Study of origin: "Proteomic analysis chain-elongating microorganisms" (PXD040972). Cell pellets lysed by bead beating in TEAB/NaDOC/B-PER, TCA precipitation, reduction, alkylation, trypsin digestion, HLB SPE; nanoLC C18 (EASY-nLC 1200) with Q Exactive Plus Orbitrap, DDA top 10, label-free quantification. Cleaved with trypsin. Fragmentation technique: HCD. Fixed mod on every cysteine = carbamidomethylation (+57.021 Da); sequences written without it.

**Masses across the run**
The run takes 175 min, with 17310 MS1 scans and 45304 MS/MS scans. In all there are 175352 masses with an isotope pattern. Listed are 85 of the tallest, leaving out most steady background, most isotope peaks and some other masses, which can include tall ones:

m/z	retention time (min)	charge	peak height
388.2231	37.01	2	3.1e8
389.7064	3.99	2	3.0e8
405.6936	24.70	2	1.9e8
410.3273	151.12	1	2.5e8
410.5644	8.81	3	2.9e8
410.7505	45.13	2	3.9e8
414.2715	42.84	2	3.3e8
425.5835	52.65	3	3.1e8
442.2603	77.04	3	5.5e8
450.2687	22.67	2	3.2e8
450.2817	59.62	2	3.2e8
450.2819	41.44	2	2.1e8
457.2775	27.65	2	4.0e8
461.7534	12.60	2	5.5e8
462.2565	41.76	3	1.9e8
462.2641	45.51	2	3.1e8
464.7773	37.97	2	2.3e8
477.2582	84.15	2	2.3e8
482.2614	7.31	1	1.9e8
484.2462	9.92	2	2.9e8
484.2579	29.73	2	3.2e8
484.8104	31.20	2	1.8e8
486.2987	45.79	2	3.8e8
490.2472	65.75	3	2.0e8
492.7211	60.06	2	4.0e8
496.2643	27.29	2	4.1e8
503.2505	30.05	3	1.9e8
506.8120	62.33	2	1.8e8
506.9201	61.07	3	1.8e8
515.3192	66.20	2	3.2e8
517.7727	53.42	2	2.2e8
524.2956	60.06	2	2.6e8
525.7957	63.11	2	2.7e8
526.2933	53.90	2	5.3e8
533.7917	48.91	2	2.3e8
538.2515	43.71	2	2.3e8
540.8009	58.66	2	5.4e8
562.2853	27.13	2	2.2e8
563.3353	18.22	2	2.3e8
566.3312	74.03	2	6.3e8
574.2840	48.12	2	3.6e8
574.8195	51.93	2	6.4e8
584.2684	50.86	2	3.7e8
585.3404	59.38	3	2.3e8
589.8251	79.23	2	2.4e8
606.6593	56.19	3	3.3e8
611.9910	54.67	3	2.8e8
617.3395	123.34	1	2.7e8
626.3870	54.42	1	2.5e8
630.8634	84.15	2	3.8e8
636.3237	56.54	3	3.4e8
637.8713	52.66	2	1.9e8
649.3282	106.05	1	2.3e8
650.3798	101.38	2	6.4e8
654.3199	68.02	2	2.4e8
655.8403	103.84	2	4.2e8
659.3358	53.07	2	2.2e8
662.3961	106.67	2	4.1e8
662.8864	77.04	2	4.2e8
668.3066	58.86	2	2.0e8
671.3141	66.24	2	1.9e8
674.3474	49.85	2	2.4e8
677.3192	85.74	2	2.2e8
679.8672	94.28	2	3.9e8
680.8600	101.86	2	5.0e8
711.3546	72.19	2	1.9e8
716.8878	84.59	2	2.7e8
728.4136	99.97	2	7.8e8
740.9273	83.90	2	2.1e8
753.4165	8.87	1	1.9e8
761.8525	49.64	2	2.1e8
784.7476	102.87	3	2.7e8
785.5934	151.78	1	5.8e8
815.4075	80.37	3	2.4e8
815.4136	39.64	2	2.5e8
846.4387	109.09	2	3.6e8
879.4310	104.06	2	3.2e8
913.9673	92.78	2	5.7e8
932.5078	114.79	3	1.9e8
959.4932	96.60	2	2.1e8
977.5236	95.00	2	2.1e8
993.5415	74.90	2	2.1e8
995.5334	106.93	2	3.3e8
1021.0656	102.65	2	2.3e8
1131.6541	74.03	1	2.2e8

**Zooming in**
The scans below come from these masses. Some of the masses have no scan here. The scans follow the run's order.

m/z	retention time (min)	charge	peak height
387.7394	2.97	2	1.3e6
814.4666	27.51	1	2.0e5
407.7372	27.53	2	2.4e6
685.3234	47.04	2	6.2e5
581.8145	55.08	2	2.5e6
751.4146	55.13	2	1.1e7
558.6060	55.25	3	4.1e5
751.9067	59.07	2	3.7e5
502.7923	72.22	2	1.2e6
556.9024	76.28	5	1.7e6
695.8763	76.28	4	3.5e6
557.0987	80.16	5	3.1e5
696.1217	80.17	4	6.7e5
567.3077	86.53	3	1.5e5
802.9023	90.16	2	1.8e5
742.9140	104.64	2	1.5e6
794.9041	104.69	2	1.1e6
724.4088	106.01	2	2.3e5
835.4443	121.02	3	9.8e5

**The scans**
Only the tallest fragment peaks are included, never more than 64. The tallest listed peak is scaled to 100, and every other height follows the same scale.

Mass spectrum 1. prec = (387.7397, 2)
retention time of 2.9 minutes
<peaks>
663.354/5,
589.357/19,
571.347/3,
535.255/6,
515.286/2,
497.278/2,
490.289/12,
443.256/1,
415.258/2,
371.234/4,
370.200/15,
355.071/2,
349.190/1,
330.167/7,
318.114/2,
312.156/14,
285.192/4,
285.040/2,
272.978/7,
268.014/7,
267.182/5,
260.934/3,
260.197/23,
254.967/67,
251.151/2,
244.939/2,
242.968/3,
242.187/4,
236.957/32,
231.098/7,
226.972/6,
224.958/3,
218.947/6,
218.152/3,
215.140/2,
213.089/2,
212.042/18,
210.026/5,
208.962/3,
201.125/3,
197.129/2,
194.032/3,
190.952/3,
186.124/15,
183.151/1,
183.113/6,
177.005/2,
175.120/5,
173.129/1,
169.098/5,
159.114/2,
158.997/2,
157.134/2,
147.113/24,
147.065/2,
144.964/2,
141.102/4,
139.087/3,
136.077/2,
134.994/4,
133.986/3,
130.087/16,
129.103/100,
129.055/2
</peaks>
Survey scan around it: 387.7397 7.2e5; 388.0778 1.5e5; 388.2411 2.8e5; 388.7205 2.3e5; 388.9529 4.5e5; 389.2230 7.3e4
Ion assignments: 147.113 (y1 +K), 260.197 (y2 +I), 490.289 (y4 +TE), 589.357 (y5 +V), 186.124 (b2 +GK), 285.192 (b3 +V), 515.286 (b5 +TE), 129.103 (y1-H2O), 130.087 (y1-NH3), 242.187 (y2-H2O), 371.234 (y3-H2O), 571.347 (y5-H2O), 169.098 (b2-NH3), 267.182 (b3-H2O), 497.278 (b5-H2O), 312.156 (int VTE-H2O), 330.167 (int VTE)
Sequence: GKVTEIK, probability 0.30

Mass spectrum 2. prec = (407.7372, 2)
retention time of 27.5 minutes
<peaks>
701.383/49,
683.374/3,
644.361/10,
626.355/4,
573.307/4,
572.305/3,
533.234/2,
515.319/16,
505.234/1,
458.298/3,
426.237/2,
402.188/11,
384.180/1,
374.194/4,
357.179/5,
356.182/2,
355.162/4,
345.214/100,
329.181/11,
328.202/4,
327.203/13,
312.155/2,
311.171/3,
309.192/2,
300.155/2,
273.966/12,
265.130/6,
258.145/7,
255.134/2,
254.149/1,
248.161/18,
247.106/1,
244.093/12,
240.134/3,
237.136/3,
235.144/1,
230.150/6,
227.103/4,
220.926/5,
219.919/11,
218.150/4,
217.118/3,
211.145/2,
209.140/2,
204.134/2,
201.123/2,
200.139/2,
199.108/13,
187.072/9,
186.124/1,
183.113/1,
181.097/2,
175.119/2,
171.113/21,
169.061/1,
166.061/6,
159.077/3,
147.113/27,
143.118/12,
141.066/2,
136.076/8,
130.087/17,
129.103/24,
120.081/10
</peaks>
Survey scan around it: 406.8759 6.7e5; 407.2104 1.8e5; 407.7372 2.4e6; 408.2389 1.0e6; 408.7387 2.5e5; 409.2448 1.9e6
Ion assignments: 147.113 (y1 +K), 248.161 (y2 +T), 345.214 (y3 +P), 458.298 (y4 +L), 515.319 (y5 +G), 644.361 (y6 +E), 701.383 (y7 +G), 171.113 (b2 +LG), 300.155 (b3 +E), 357.179 (b4 +G), 129.103 (y1-H2O), 130.087 (y1-NH3), 230.150 (y2-H2O), 327.203 (y3-H2O), 626.355 (y6-H2O), 683.374 (y7-H2O), 143.118 (a2), 329.181 (a4), 159.077 (int GE-CO), 169.061 (int GE-H2O), 181.097 (int PT-H2O), 187.072 (int GE), 199.108 (int PT), 211.145 (int LP), 244.093 (int GEG)
Sequence: LGEGLPTK, probability 0.99

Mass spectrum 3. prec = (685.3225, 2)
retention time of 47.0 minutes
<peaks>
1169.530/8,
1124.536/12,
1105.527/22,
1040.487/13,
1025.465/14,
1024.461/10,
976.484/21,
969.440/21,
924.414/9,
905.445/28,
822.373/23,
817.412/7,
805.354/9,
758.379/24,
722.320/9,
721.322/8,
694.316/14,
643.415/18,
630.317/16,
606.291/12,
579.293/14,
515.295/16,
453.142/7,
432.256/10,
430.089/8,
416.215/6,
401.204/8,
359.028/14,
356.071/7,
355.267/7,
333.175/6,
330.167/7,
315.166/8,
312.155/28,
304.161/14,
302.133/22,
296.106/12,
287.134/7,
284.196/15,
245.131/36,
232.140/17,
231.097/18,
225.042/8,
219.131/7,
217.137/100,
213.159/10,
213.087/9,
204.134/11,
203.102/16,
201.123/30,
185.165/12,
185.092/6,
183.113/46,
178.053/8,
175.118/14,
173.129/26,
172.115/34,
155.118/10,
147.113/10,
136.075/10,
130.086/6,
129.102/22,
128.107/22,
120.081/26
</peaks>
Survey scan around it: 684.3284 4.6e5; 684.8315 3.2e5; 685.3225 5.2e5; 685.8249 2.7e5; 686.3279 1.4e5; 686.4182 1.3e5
Ion assignments: 175.118 (y1 +R), 232.140 (y2 +G), 432.256 (y4 +SI), 579.293 (y5 +M(+15.99)), 694.316 (y6 +D), 822.373 (y7 +Q), 969.440 (y8 +F), 1040.487 (y9 +A), 1169.530 (y10 +E), 201.123 (b2 +VT), 330.167 (b3 +E), 401.204 (b4 +A), 515.295 (y5-CH4SO), 630.317 (y6-CH4SO), 758.379 (y7-CH4SO), 805.354 (y7-NH3), 905.445 (y8-CH4SO), 976.484 (y9-CH4SO), 1105.527 (y10-CH4SO), 183.113 (b2-H2O), 312.155 (b3-H2O), 173.129 (a2), 302.133 (int TEA), 120.081 (imm F)
Sequence: VTEAFQDM(+15.99)SIGR, probability 0.99

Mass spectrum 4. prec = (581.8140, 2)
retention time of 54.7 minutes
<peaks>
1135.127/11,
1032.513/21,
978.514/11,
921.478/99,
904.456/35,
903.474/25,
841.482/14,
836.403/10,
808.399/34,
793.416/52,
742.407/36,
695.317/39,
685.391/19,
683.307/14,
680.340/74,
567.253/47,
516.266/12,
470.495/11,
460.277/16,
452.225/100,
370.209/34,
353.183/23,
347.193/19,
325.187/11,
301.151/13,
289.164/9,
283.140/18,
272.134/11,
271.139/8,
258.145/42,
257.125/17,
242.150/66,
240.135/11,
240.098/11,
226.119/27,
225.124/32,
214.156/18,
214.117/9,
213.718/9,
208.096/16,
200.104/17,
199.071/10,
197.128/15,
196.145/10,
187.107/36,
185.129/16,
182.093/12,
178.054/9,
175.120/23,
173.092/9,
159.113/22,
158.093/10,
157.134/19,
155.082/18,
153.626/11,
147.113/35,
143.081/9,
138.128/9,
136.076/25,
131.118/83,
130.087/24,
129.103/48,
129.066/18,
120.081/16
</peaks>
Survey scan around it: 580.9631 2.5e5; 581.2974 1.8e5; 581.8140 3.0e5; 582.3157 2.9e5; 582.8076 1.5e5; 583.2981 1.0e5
Ion assignments: 175.120 (y1 +R), 289.164 (y2 +N), 452.225 (y3 +Y), 567.253 (y4 +D), 680.340 (y5 +L), 793.416 (y6 +I), 921.478 (y7 +Q), 242.150 (b2 +LQ), 370.209 (b3 +Q), 158.093 (y1-NH3), 272.134 (y2-NH3), 903.474 (y7-H2O), 904.456 (y7-NH3), 1032.513 (y8-NH3), 516.266 (y8-H2O(2+)), 225.124 (b2-NH3), 353.183 (b3-NH3), 214.156 (a2), 257.125 (int QQ), 136.076 (imm Y)
Sequence: LQQILDYNR, probability 0.99
Probably co-isolated: QAIDGDTAQVGPQIAEK (3+), giving 147.113 (y1), 200.104 (b2), 347.193 (y3), 460.277 (y4), 685.391 (y6), 742.407 (y7), 841.482 (y8)

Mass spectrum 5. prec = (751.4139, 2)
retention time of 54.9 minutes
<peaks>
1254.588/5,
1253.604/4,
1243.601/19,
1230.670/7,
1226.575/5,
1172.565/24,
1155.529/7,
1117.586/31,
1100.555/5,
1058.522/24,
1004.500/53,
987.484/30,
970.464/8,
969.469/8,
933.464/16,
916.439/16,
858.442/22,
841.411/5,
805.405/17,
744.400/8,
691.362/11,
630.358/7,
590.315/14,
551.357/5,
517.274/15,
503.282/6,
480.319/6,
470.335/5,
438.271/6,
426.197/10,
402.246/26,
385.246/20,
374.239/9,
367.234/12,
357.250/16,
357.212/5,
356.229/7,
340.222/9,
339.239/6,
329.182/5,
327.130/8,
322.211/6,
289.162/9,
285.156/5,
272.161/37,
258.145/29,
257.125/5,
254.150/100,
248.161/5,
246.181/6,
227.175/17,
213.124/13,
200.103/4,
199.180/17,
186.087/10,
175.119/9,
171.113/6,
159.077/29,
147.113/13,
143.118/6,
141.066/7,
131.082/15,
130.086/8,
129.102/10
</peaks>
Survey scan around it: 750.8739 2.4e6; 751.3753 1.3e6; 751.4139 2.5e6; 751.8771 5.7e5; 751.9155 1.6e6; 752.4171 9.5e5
Ion assignments: 147.113 (y1 +K), 246.181 (y2 +V), 374.239 (y3 +Q), 503.282 (y4 +E), 590.315 (y5 +S), 691.362 (y6 +T), 805.405 (y7 +N), 933.464 (y8 +Q), 1004.500 (y9 +A), 1117.586 (y10 +L), 1230.670 (y11 +L), 159.077 (b2 +GT), 272.161 (b3 +L), 385.246 (b4 +L), 129.102 (y1-H2O), 130.086 (y1-NH3), 356.229 (y3-H2O), 357.212 (y3-NH3), 916.439 (y8-NH3), 1100.555 (y10-NH3), 141.066 (b2-H2O), 254.150 (b3-H2O), 367.234 (b4-H2O), 480.319 (b5-H2O), 551.357 (b6-H2O), 131.082 (a2), 357.250 (a4), 199.180 (int LL-CO), 200.103 (int AQ), 227.175 (int LL)
Sequence: GTLLLAQNTSEQVK, probability 0.99
Probably co-isolated: SAVANAENNLDLNR (2+), giving 175.119 (y1), 258.145 (b3), 289.162 (y2), 329.182 (b4), 402.246 (y3), 517.274 (y4), 630.358 (y5), 744.400 (y6), 858.442 (y7), 987.484 (y8), 1058.522 (y9), 1172.565 (y10), 1243.601 (y11)

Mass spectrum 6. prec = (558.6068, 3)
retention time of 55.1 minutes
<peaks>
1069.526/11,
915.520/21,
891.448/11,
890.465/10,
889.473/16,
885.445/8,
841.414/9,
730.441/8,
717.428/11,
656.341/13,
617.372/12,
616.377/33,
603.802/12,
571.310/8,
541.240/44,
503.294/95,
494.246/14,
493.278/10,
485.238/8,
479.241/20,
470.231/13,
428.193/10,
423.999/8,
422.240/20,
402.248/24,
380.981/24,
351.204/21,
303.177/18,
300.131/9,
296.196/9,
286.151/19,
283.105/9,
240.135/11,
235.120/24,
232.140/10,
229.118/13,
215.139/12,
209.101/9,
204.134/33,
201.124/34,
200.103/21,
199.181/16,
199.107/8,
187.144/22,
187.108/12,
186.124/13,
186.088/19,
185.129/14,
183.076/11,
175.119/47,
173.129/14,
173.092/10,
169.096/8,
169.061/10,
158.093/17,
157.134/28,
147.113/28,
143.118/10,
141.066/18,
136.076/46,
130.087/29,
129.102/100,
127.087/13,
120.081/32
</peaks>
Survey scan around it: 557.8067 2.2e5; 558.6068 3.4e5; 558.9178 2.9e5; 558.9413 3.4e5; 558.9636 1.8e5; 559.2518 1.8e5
Ion assignments: 147.113 (y1 +K), 204.134 (y2 +G), 351.204 (y3 +F), 422.240 (y4 +A), 493.278 (y5 +A), 656.341 (y6 +Y), 841.414 (y8 +GQ), 1069.526 (y10 +LD), 603.802 (y11(2+) +H), 186.088 (b2 +AN), 300.131 (b3 +N), 129.102 (y1-H2O), 130.087 (y1-NH3), 186.124 (y2-H2O), 187.108 (y2-NH3), 169.061 (b2-NH3), 283.105 (b3-NH3), 158.093 (a2), 120.081 (imm F), 136.076 (imm Y)
Sequence: ANNAPHLDGQYAAFGK, probability 0.99

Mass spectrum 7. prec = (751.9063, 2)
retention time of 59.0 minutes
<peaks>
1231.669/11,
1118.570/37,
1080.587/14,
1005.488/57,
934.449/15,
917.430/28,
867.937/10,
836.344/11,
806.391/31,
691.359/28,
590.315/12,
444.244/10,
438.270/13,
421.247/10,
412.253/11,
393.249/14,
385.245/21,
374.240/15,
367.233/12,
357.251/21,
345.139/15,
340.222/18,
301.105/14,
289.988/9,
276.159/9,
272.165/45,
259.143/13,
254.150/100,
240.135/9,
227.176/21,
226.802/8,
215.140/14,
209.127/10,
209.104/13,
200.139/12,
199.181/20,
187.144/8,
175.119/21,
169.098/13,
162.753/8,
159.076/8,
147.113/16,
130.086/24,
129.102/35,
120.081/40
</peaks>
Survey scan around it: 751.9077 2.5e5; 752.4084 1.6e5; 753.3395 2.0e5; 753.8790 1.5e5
Compared with scan 5, this peptide measures about 0.98 Da heavier. The peaks in common include that scan's b2, b4, y1, y3, y5 and y6. Shifted by that mass: that scan's y7 to 806.391, y8 to 934.449, y9 to 1005.488, y10 to 1118.570.
Ion assignments: 147.113 (y1 +K), 374.240 (y3 +QV), 590.315 (y5 +SE), 691.359 (y6 +T), 806.391 (y7 +N(+0.98)), 934.449 (y8 +Q), 1005.488 (y9 +A), 1118.570 (y10 +L), 159.076 (b2 +GT), 385.245 (b4 +LL), 129.102 (y1-H2O), 130.086 (y1-NH3), 917.430 (y8-NH3), 254.150 (b3-H2O), 367.233 (b4-H2O), 357.251 (a4), 187.144 (int TL-CO), 199.181 (int LL-CO), 215.140 (int TL), 227.176 (int LL), 345.139 (int QN(+0.98)T)
Sequence: GTLLLAQN(+0.98)TSEQVK, probability 0.99

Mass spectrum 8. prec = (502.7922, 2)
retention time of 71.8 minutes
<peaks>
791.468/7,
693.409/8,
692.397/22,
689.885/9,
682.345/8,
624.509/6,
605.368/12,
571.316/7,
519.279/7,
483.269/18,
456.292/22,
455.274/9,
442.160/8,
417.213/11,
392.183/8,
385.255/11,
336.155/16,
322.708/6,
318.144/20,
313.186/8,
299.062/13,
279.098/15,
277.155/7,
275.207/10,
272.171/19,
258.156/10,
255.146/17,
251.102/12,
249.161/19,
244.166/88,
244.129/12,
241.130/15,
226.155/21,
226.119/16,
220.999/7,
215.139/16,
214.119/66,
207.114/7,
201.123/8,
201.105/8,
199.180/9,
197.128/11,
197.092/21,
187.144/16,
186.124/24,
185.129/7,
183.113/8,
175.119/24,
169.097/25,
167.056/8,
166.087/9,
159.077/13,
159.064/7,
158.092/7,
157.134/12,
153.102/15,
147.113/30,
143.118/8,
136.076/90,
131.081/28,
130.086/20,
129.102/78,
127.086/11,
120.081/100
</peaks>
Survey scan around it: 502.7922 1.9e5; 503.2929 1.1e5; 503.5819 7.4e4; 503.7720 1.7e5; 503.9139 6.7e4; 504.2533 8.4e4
Ion assignments: 147.113 (y1 +K), 244.166 (y2 +P), 605.368 (y5 +FTI), 692.397 (y6 +S), 791.468 (y7 +V), 214.119 (b2 +VN), 313.186 (b3 +V), 129.102 (y1-H2O), 130.086 (y1-NH3), 226.155 (y2-H2O), 197.092 (b2-NH3), 186.124 (a2), 318.144 (int SFT-H2O), 336.155 (int SFT), 120.081 (imm F)
Sequence: VNVSFTIPK, probability 0.98

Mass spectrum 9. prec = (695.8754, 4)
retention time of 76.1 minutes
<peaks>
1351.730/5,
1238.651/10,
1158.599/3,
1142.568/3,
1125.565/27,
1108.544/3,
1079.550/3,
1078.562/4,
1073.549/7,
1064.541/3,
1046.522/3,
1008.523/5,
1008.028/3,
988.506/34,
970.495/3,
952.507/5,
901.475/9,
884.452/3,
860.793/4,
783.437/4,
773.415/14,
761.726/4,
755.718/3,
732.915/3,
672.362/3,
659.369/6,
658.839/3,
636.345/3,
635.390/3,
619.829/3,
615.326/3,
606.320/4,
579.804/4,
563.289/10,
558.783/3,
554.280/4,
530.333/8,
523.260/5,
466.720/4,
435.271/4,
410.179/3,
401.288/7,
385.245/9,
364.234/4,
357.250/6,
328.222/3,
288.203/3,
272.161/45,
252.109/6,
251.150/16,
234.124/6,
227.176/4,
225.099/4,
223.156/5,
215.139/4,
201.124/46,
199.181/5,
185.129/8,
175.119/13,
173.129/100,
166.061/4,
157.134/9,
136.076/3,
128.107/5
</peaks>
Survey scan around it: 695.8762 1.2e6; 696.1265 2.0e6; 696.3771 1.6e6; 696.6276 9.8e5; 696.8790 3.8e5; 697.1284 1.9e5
Ion assignments: 175.119 (y1 +R), 288.203 (y2 +I), 401.288 (y3 +I), 530.333 (y4 +E), 659.369 (y5 +E), 773.415 (y6 +N), 901.475 (y7 +Q), 988.506 (y8 +S), 1125.565 (y9 +H), 563.289 (y9(2+)), 1238.651 (y10 +I), 619.829 (y10(2+)), 1351.730 (y11 +I), 732.915 (y12(2+) +L), 783.437 (y13(2+) +T), 952.507 (y17(2+)), 1073.549 (y19(2+) +NQ), 761.726 (y20(3+) +H), 860.793 (y23(3+) +ALL), 201.124 (b2 +SL), 272.161 (b3 +A), 385.245 (b4 +L), 635.390 (b6 +LH), 1078.562 (b11), 658.839 (b13(2+) +HT), 884.452 (y7-NH3), 970.495 (y8-H2O), 1108.544 (y9-NH3), 554.280 (y9-H2O(2+)), 1008.028 (y18-NH3(2+)), 1064.541 (y19-H2O(2+)), 173.129 (a2), 357.250 (a4), 157.134 (int LA-CO), 185.129 (int LA), 199.181 (int LL-CO), 215.139 (int TL), 223.156 (int LH-CO), 225.099 (int HS), 227.176 (int LL), 251.150 (int LH), 252.109 (int HN), 328.222 (int TLI), 364.234 (int LLH), 435.271 (int ALLH), 1008.523 (y18-NH3(2+) isotope)
Sequence: SLALLHNQGSGHTLIIHSQNEEIIR, probability 0.99

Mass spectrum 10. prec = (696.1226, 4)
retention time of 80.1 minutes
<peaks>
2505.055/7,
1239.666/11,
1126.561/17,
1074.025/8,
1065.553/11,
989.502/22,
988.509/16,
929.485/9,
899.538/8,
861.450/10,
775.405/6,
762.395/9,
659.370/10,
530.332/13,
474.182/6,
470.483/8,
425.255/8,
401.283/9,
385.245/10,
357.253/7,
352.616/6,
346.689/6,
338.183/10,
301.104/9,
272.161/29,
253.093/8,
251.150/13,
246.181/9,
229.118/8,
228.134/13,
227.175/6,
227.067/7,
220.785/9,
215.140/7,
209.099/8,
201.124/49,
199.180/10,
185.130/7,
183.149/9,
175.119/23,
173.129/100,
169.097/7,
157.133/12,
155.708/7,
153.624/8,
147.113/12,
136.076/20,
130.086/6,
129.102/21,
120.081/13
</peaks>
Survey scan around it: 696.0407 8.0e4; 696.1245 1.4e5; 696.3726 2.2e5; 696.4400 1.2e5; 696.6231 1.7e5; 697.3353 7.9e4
Ion assignments: 175.119 (y1 +R), 401.283 (y3 +II), 530.332 (y4 +E), 659.370 (y5 +E), 989.502 (y8 +SQN(+0.98)), 1126.561 (y9 +H), 1074.025 (y19(2+)), 201.124 (b2 +SL), 272.161 (b3 +A), 385.245 (b4 +L), 775.405 (y13-NH3(2+)), 1065.553 (y19-NH3(2+)), 173.129 (a2), 357.253 (a4), 157.133 (int LA-CO), 185.130 (int LA), 199.180 (int LL-CO), 215.140 (int TL), 227.175 (int LL), 251.150 (int LH), 338.183 (int IHS)
Sequence: SLALLHNQGSGHTLIIHSQN(+0.98)EEIIR, probability 0.40; or SLALLHN(+0.98)QGSGHTLIIHSQNEEIIR, probability 0.25; or SLALLHNQGSGHTLIIHSQ(+0.98)NEEIIR, probability 0.10; or SLALLHNQ(+0.98)GSGHTLIIHSQNEEIIR, probability 0.05
The site of the modification is ambiguous.

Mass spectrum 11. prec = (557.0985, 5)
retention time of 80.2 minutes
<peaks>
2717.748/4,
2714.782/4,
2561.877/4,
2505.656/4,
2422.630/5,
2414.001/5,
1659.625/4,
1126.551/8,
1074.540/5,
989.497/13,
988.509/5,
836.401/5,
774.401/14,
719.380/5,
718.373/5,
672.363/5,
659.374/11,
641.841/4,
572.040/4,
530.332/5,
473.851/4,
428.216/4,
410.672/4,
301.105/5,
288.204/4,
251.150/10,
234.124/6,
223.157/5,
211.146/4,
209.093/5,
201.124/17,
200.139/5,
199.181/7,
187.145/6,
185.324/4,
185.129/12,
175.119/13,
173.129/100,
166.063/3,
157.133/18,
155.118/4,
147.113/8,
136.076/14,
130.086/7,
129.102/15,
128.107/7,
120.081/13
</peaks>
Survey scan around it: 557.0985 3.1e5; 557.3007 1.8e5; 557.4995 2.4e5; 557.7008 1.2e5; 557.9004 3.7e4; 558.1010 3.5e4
Relative to scan 9, this peptide measures about 0.98 Da heavier. Shared peaks include scan 9's b2, y1, y2, y4 and y5. Shifted by that mass: that scan's y6 to 774.401, y8 to 989.497, y9 to 1126.551.
Ion assignments: 175.119 (y1 +R), 288.204 (y2 +I), 530.332 (y4 +EI), 659.374 (y5 +E), 774.401 (y6 +N(+0.98)), 989.497 (y8 +SQ), 1126.551 (y9 +H), 201.124 (b2 +SL), 173.129 (a2), 157.133 (int LA-CO), 185.129 (int LA), 223.157 (int LH-CO), 251.150 (int LH)
Sequence: SLALLHNQGSGHTLIIHSQN(+0.98)EEIIR, probability 0.90

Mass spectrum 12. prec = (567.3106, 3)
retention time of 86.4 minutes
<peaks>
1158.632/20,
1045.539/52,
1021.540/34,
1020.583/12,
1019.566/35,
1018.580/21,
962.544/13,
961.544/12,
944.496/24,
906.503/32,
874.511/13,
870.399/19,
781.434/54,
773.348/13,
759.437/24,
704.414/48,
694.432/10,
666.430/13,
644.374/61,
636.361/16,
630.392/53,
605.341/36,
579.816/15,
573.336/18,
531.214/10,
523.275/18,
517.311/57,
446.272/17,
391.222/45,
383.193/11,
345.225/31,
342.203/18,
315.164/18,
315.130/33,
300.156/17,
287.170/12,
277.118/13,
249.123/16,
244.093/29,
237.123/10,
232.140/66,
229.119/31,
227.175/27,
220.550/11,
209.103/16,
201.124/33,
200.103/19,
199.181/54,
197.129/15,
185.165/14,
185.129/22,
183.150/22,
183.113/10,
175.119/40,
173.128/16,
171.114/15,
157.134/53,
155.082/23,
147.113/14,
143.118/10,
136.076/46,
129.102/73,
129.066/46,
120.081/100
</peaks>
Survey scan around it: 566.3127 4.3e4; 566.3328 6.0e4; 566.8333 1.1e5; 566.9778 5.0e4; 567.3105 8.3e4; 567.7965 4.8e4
Ion assignments: 175.119 (y1 +R), 345.225 (y3 +VA), 573.336 (y5 +ID), 287.170 (y5(2+)), 644.374 (y6 +A), 781.434 (y7 +H), 391.222 (y7(2+)), 944.496 (y8 +Y), 1045.539 (y9 +T), 523.275 (y9(2+)), 1158.632 (y10 +I), 579.816 (y10(2+)), 636.361 (y11(2+) +I), 129.066 (b2 +AG), 200.103 (b3 +A), 315.130 (b4 +D), 244.093 (int GAD), 300.156 (int ADI), 342.203 (int DII), 136.076 (imm Y)
Sequence: AGADIIITYHAIDVAR selected as M+1, probability 0.99

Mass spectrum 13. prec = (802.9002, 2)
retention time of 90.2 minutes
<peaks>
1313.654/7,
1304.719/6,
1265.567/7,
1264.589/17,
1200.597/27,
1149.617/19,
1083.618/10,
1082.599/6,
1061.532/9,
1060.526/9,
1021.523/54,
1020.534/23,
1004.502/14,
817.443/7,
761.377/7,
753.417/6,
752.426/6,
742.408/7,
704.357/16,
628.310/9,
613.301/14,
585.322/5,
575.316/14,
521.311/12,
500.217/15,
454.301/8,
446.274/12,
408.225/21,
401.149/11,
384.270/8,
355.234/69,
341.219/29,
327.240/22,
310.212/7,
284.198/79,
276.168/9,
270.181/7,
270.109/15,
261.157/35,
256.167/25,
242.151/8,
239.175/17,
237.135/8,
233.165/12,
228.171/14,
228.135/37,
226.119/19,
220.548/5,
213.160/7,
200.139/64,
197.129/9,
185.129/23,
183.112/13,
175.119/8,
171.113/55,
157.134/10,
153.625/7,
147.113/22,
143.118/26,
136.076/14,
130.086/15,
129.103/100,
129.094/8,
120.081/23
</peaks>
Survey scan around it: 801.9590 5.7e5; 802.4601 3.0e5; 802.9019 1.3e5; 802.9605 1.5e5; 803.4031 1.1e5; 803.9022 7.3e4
Ion assignments: 175.119 (y1 +R), 276.168 (y2 +T), 446.274 (y4 +AV), 575.316 (y5 +E), 704.357 (y6 +E), 817.443 (y7 +L), 1060.526 (y9 +NE), 1264.589 (y11 +GM(+15.99)), 228.135 (b2 +NL), 341.219 (b3 +I), 200.139 (a2), 1061.532 (y9 isotope)
Sequence: NLIGM(+15.99)NELEEAVTR, probability 0.99

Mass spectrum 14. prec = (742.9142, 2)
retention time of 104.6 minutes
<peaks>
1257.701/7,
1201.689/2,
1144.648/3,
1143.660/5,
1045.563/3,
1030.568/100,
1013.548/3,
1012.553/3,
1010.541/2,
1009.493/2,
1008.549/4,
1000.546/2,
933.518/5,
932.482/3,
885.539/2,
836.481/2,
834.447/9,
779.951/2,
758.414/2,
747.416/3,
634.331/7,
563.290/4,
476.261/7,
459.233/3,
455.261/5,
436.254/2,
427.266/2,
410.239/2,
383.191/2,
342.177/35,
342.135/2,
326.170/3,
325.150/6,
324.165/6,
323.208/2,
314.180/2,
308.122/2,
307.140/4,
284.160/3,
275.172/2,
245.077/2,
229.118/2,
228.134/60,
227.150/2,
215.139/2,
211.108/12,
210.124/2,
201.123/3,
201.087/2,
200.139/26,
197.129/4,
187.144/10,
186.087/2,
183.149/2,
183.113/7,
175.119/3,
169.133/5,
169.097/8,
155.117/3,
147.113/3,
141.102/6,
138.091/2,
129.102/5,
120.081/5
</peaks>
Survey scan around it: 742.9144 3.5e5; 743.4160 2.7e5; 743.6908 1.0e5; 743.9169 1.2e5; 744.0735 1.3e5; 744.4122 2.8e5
Ion assignments: 175.119 (y1 +R), 476.261 (y4 +PFG), 563.290 (y5 +S), 634.331 (y6 +A), 747.416 (y7 +I), 834.447 (y8 +S), 933.518 (y9 +V), 1030.568 (y10 +P), 1143.660 (y11 +I), 1257.701 (y12 +N), 228.134 (b2 +NL), 342.177 (b3 +N), 455.261 (b4 +I), 459.233 (y4-NH3), 1012.553 (y10-H2O), 1013.548 (y10-NH3), 210.124 (b2-H2O), 211.108 (b2-NH3), 324.165 (b3-H2O), 325.150 (b3-NH3), 200.139 (a2), 314.180 (a3), 427.266 (a4), 169.133 (int PV-CO), 183.113 (int SI-H2O), 197.129 (int PV), 201.123 (int SI), 284.160 (int PVS), 120.081 (imm F)
Sequence: NLNIPVSIASPFGR, probability 0.99

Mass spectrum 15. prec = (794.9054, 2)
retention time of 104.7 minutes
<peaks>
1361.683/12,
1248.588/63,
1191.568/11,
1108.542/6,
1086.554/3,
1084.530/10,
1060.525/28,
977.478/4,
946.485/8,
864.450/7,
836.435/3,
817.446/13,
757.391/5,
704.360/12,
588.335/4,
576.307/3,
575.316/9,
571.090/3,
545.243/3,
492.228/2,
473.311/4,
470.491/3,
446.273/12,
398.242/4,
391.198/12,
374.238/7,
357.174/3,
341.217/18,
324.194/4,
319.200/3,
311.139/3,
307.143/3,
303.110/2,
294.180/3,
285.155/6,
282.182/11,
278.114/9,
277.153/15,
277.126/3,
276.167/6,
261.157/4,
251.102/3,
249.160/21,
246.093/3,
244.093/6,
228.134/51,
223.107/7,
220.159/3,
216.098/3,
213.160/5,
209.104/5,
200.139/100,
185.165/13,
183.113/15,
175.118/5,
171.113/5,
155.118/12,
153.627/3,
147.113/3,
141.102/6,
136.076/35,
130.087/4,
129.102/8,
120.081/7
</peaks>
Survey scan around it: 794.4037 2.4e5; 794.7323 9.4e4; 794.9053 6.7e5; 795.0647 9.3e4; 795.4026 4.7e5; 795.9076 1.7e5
Against scan 13, this peptide measures about 15.99 Da lighter. Recurring here: scan 13's b3, y1, y2, y4, y5, y6, y7 and y9. Moved by the same mass: that scan's y11 to 1248.588.
Ion assignments: 175.118 (y1 +R), 276.167 (y2 +T), 446.273 (y4 +AV), 575.316 (y5 +E), 704.360 (y6 +E), 817.446 (y7 +L), 946.485 (y8 +E), 1060.525 (y9 +N), 1191.568 (y10 +M), 1248.588 (y11 +G), 1361.683 (y12 +I), 228.134 (b2 +NL), 341.217 (b3 +I), 398.242 (b4 +G), 324.194 (b3-NH3), 200.139 (a2), 171.113 (int IG), 216.098 (int NE-CO), 244.093 (int NE), 246.093 (int MN), 303.110 (int GMN), 357.174 (int NEL)
Sequence: NLIGMNELEEAVTR, probability 0.99

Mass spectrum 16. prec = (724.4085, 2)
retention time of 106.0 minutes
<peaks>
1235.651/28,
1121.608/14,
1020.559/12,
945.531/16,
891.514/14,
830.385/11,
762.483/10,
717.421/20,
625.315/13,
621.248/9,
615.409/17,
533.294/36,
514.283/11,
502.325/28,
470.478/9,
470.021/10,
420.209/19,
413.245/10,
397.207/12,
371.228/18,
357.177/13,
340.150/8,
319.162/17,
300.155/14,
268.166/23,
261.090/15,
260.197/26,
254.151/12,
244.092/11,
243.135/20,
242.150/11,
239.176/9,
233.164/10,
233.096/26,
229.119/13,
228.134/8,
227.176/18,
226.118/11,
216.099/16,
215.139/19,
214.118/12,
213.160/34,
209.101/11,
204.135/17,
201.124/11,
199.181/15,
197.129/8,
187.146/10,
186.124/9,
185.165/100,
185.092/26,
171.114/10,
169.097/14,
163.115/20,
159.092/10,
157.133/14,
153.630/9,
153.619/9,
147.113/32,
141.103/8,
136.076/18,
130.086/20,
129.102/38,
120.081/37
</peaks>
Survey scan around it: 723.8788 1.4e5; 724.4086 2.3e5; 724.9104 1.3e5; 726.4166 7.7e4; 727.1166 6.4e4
Ion assignments: 147.113 (y1 +K), 260.197 (y2 +I), 502.325 (y4 +LE), 615.409 (y5 +L), 762.483 (y6 +F), 891.514 (y7 +E), 1020.559 (y8 +E), 1121.608 (y9 +T), 1235.651 (y10 +N), 213.160 (b2 +IV), 129.102 (y1-H2O), 130.086 (y1-NH3), 371.228 (y3-H2O), 185.165 (a2), 120.081 (imm F)
Sequence: IVNTEEFLLEIK, probability 0.99

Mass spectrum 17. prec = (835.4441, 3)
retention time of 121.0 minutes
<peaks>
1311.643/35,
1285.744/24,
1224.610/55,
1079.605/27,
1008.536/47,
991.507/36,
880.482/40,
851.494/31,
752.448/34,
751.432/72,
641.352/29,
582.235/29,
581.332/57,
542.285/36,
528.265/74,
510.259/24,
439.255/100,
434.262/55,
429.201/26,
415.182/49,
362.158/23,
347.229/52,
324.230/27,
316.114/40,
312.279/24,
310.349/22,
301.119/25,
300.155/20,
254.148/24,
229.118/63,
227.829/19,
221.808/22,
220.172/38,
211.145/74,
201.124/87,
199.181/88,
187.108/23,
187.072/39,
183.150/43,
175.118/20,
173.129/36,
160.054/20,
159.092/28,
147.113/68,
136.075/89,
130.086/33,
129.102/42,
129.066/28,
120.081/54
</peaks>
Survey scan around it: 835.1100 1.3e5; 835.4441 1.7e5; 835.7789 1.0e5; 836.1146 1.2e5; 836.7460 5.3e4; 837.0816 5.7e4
Ion assignments: 147.113 (y1 +K), 347.229 (y3 +SI), 434.262 (y4 +S), 581.332 (y5 +F), 751.432 (y7 +GL), 880.482 (y8 +E), 1008.536 (y9 +Q), 1224.610 (y11 +SE), 1311.643 (y12 +S), 542.285 (b5), 641.352 (b6 +V), 851.494 (b8 +PL), 1079.605 (b10 +ID), 129.102 (y1-H2O), 130.086 (y1-NH3), 991.507 (y9-NH3), 199.181 (a2), 300.155 (int IGE), 316.114 (int GEE), 324.230 (int PLI), 415.182 (int GEEV), 429.201 (int IGEE), 439.255 (int EVPL), 120.081 (imm F)
Sequence: IIGEEVPLIDLSSEQEGLFSSIK selected as M+1, probability 0.99

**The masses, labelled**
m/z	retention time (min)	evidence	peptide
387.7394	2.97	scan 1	GKVTEIK (only a guess)
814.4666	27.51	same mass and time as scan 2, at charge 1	LGEGLPTK
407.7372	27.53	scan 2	LGEGLPTK
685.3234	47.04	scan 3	VTEAFQDM(+15.99)SIGR
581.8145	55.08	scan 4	LQQILDYNR
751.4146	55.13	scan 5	GTLLLAQNTSEQVK
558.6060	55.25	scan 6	ANNAPHLDGQYAAFGK
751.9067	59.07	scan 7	GTLLLAQN(+0.98)TSEQVK
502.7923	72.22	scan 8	VNVSFTIPK
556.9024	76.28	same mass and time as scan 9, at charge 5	SLALLHNQGSGHTLIIHSQNEEIIR
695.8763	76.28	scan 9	SLALLHNQGSGHTLIIHSQNEEIIR
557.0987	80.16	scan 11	SLALLHNQGSGHTLIIHSQN(+0.98)EEIIR
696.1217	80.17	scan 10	SLALLHNQGSGHTLIIHSQN(+0.98)EEIIR (only a guess)
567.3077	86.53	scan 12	AGADIIITYHAIDVAR selected as M+1
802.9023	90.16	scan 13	NLIGM(+15.99)NELEEAVTR
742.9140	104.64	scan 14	NLNIPVSIASPFGR
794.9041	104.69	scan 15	NLIGMNELEEAVTR
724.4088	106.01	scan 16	IVNTEEFLLEIK
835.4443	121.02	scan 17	IIGEEVPLIDLSSEQEGLFSSIK selected as M+1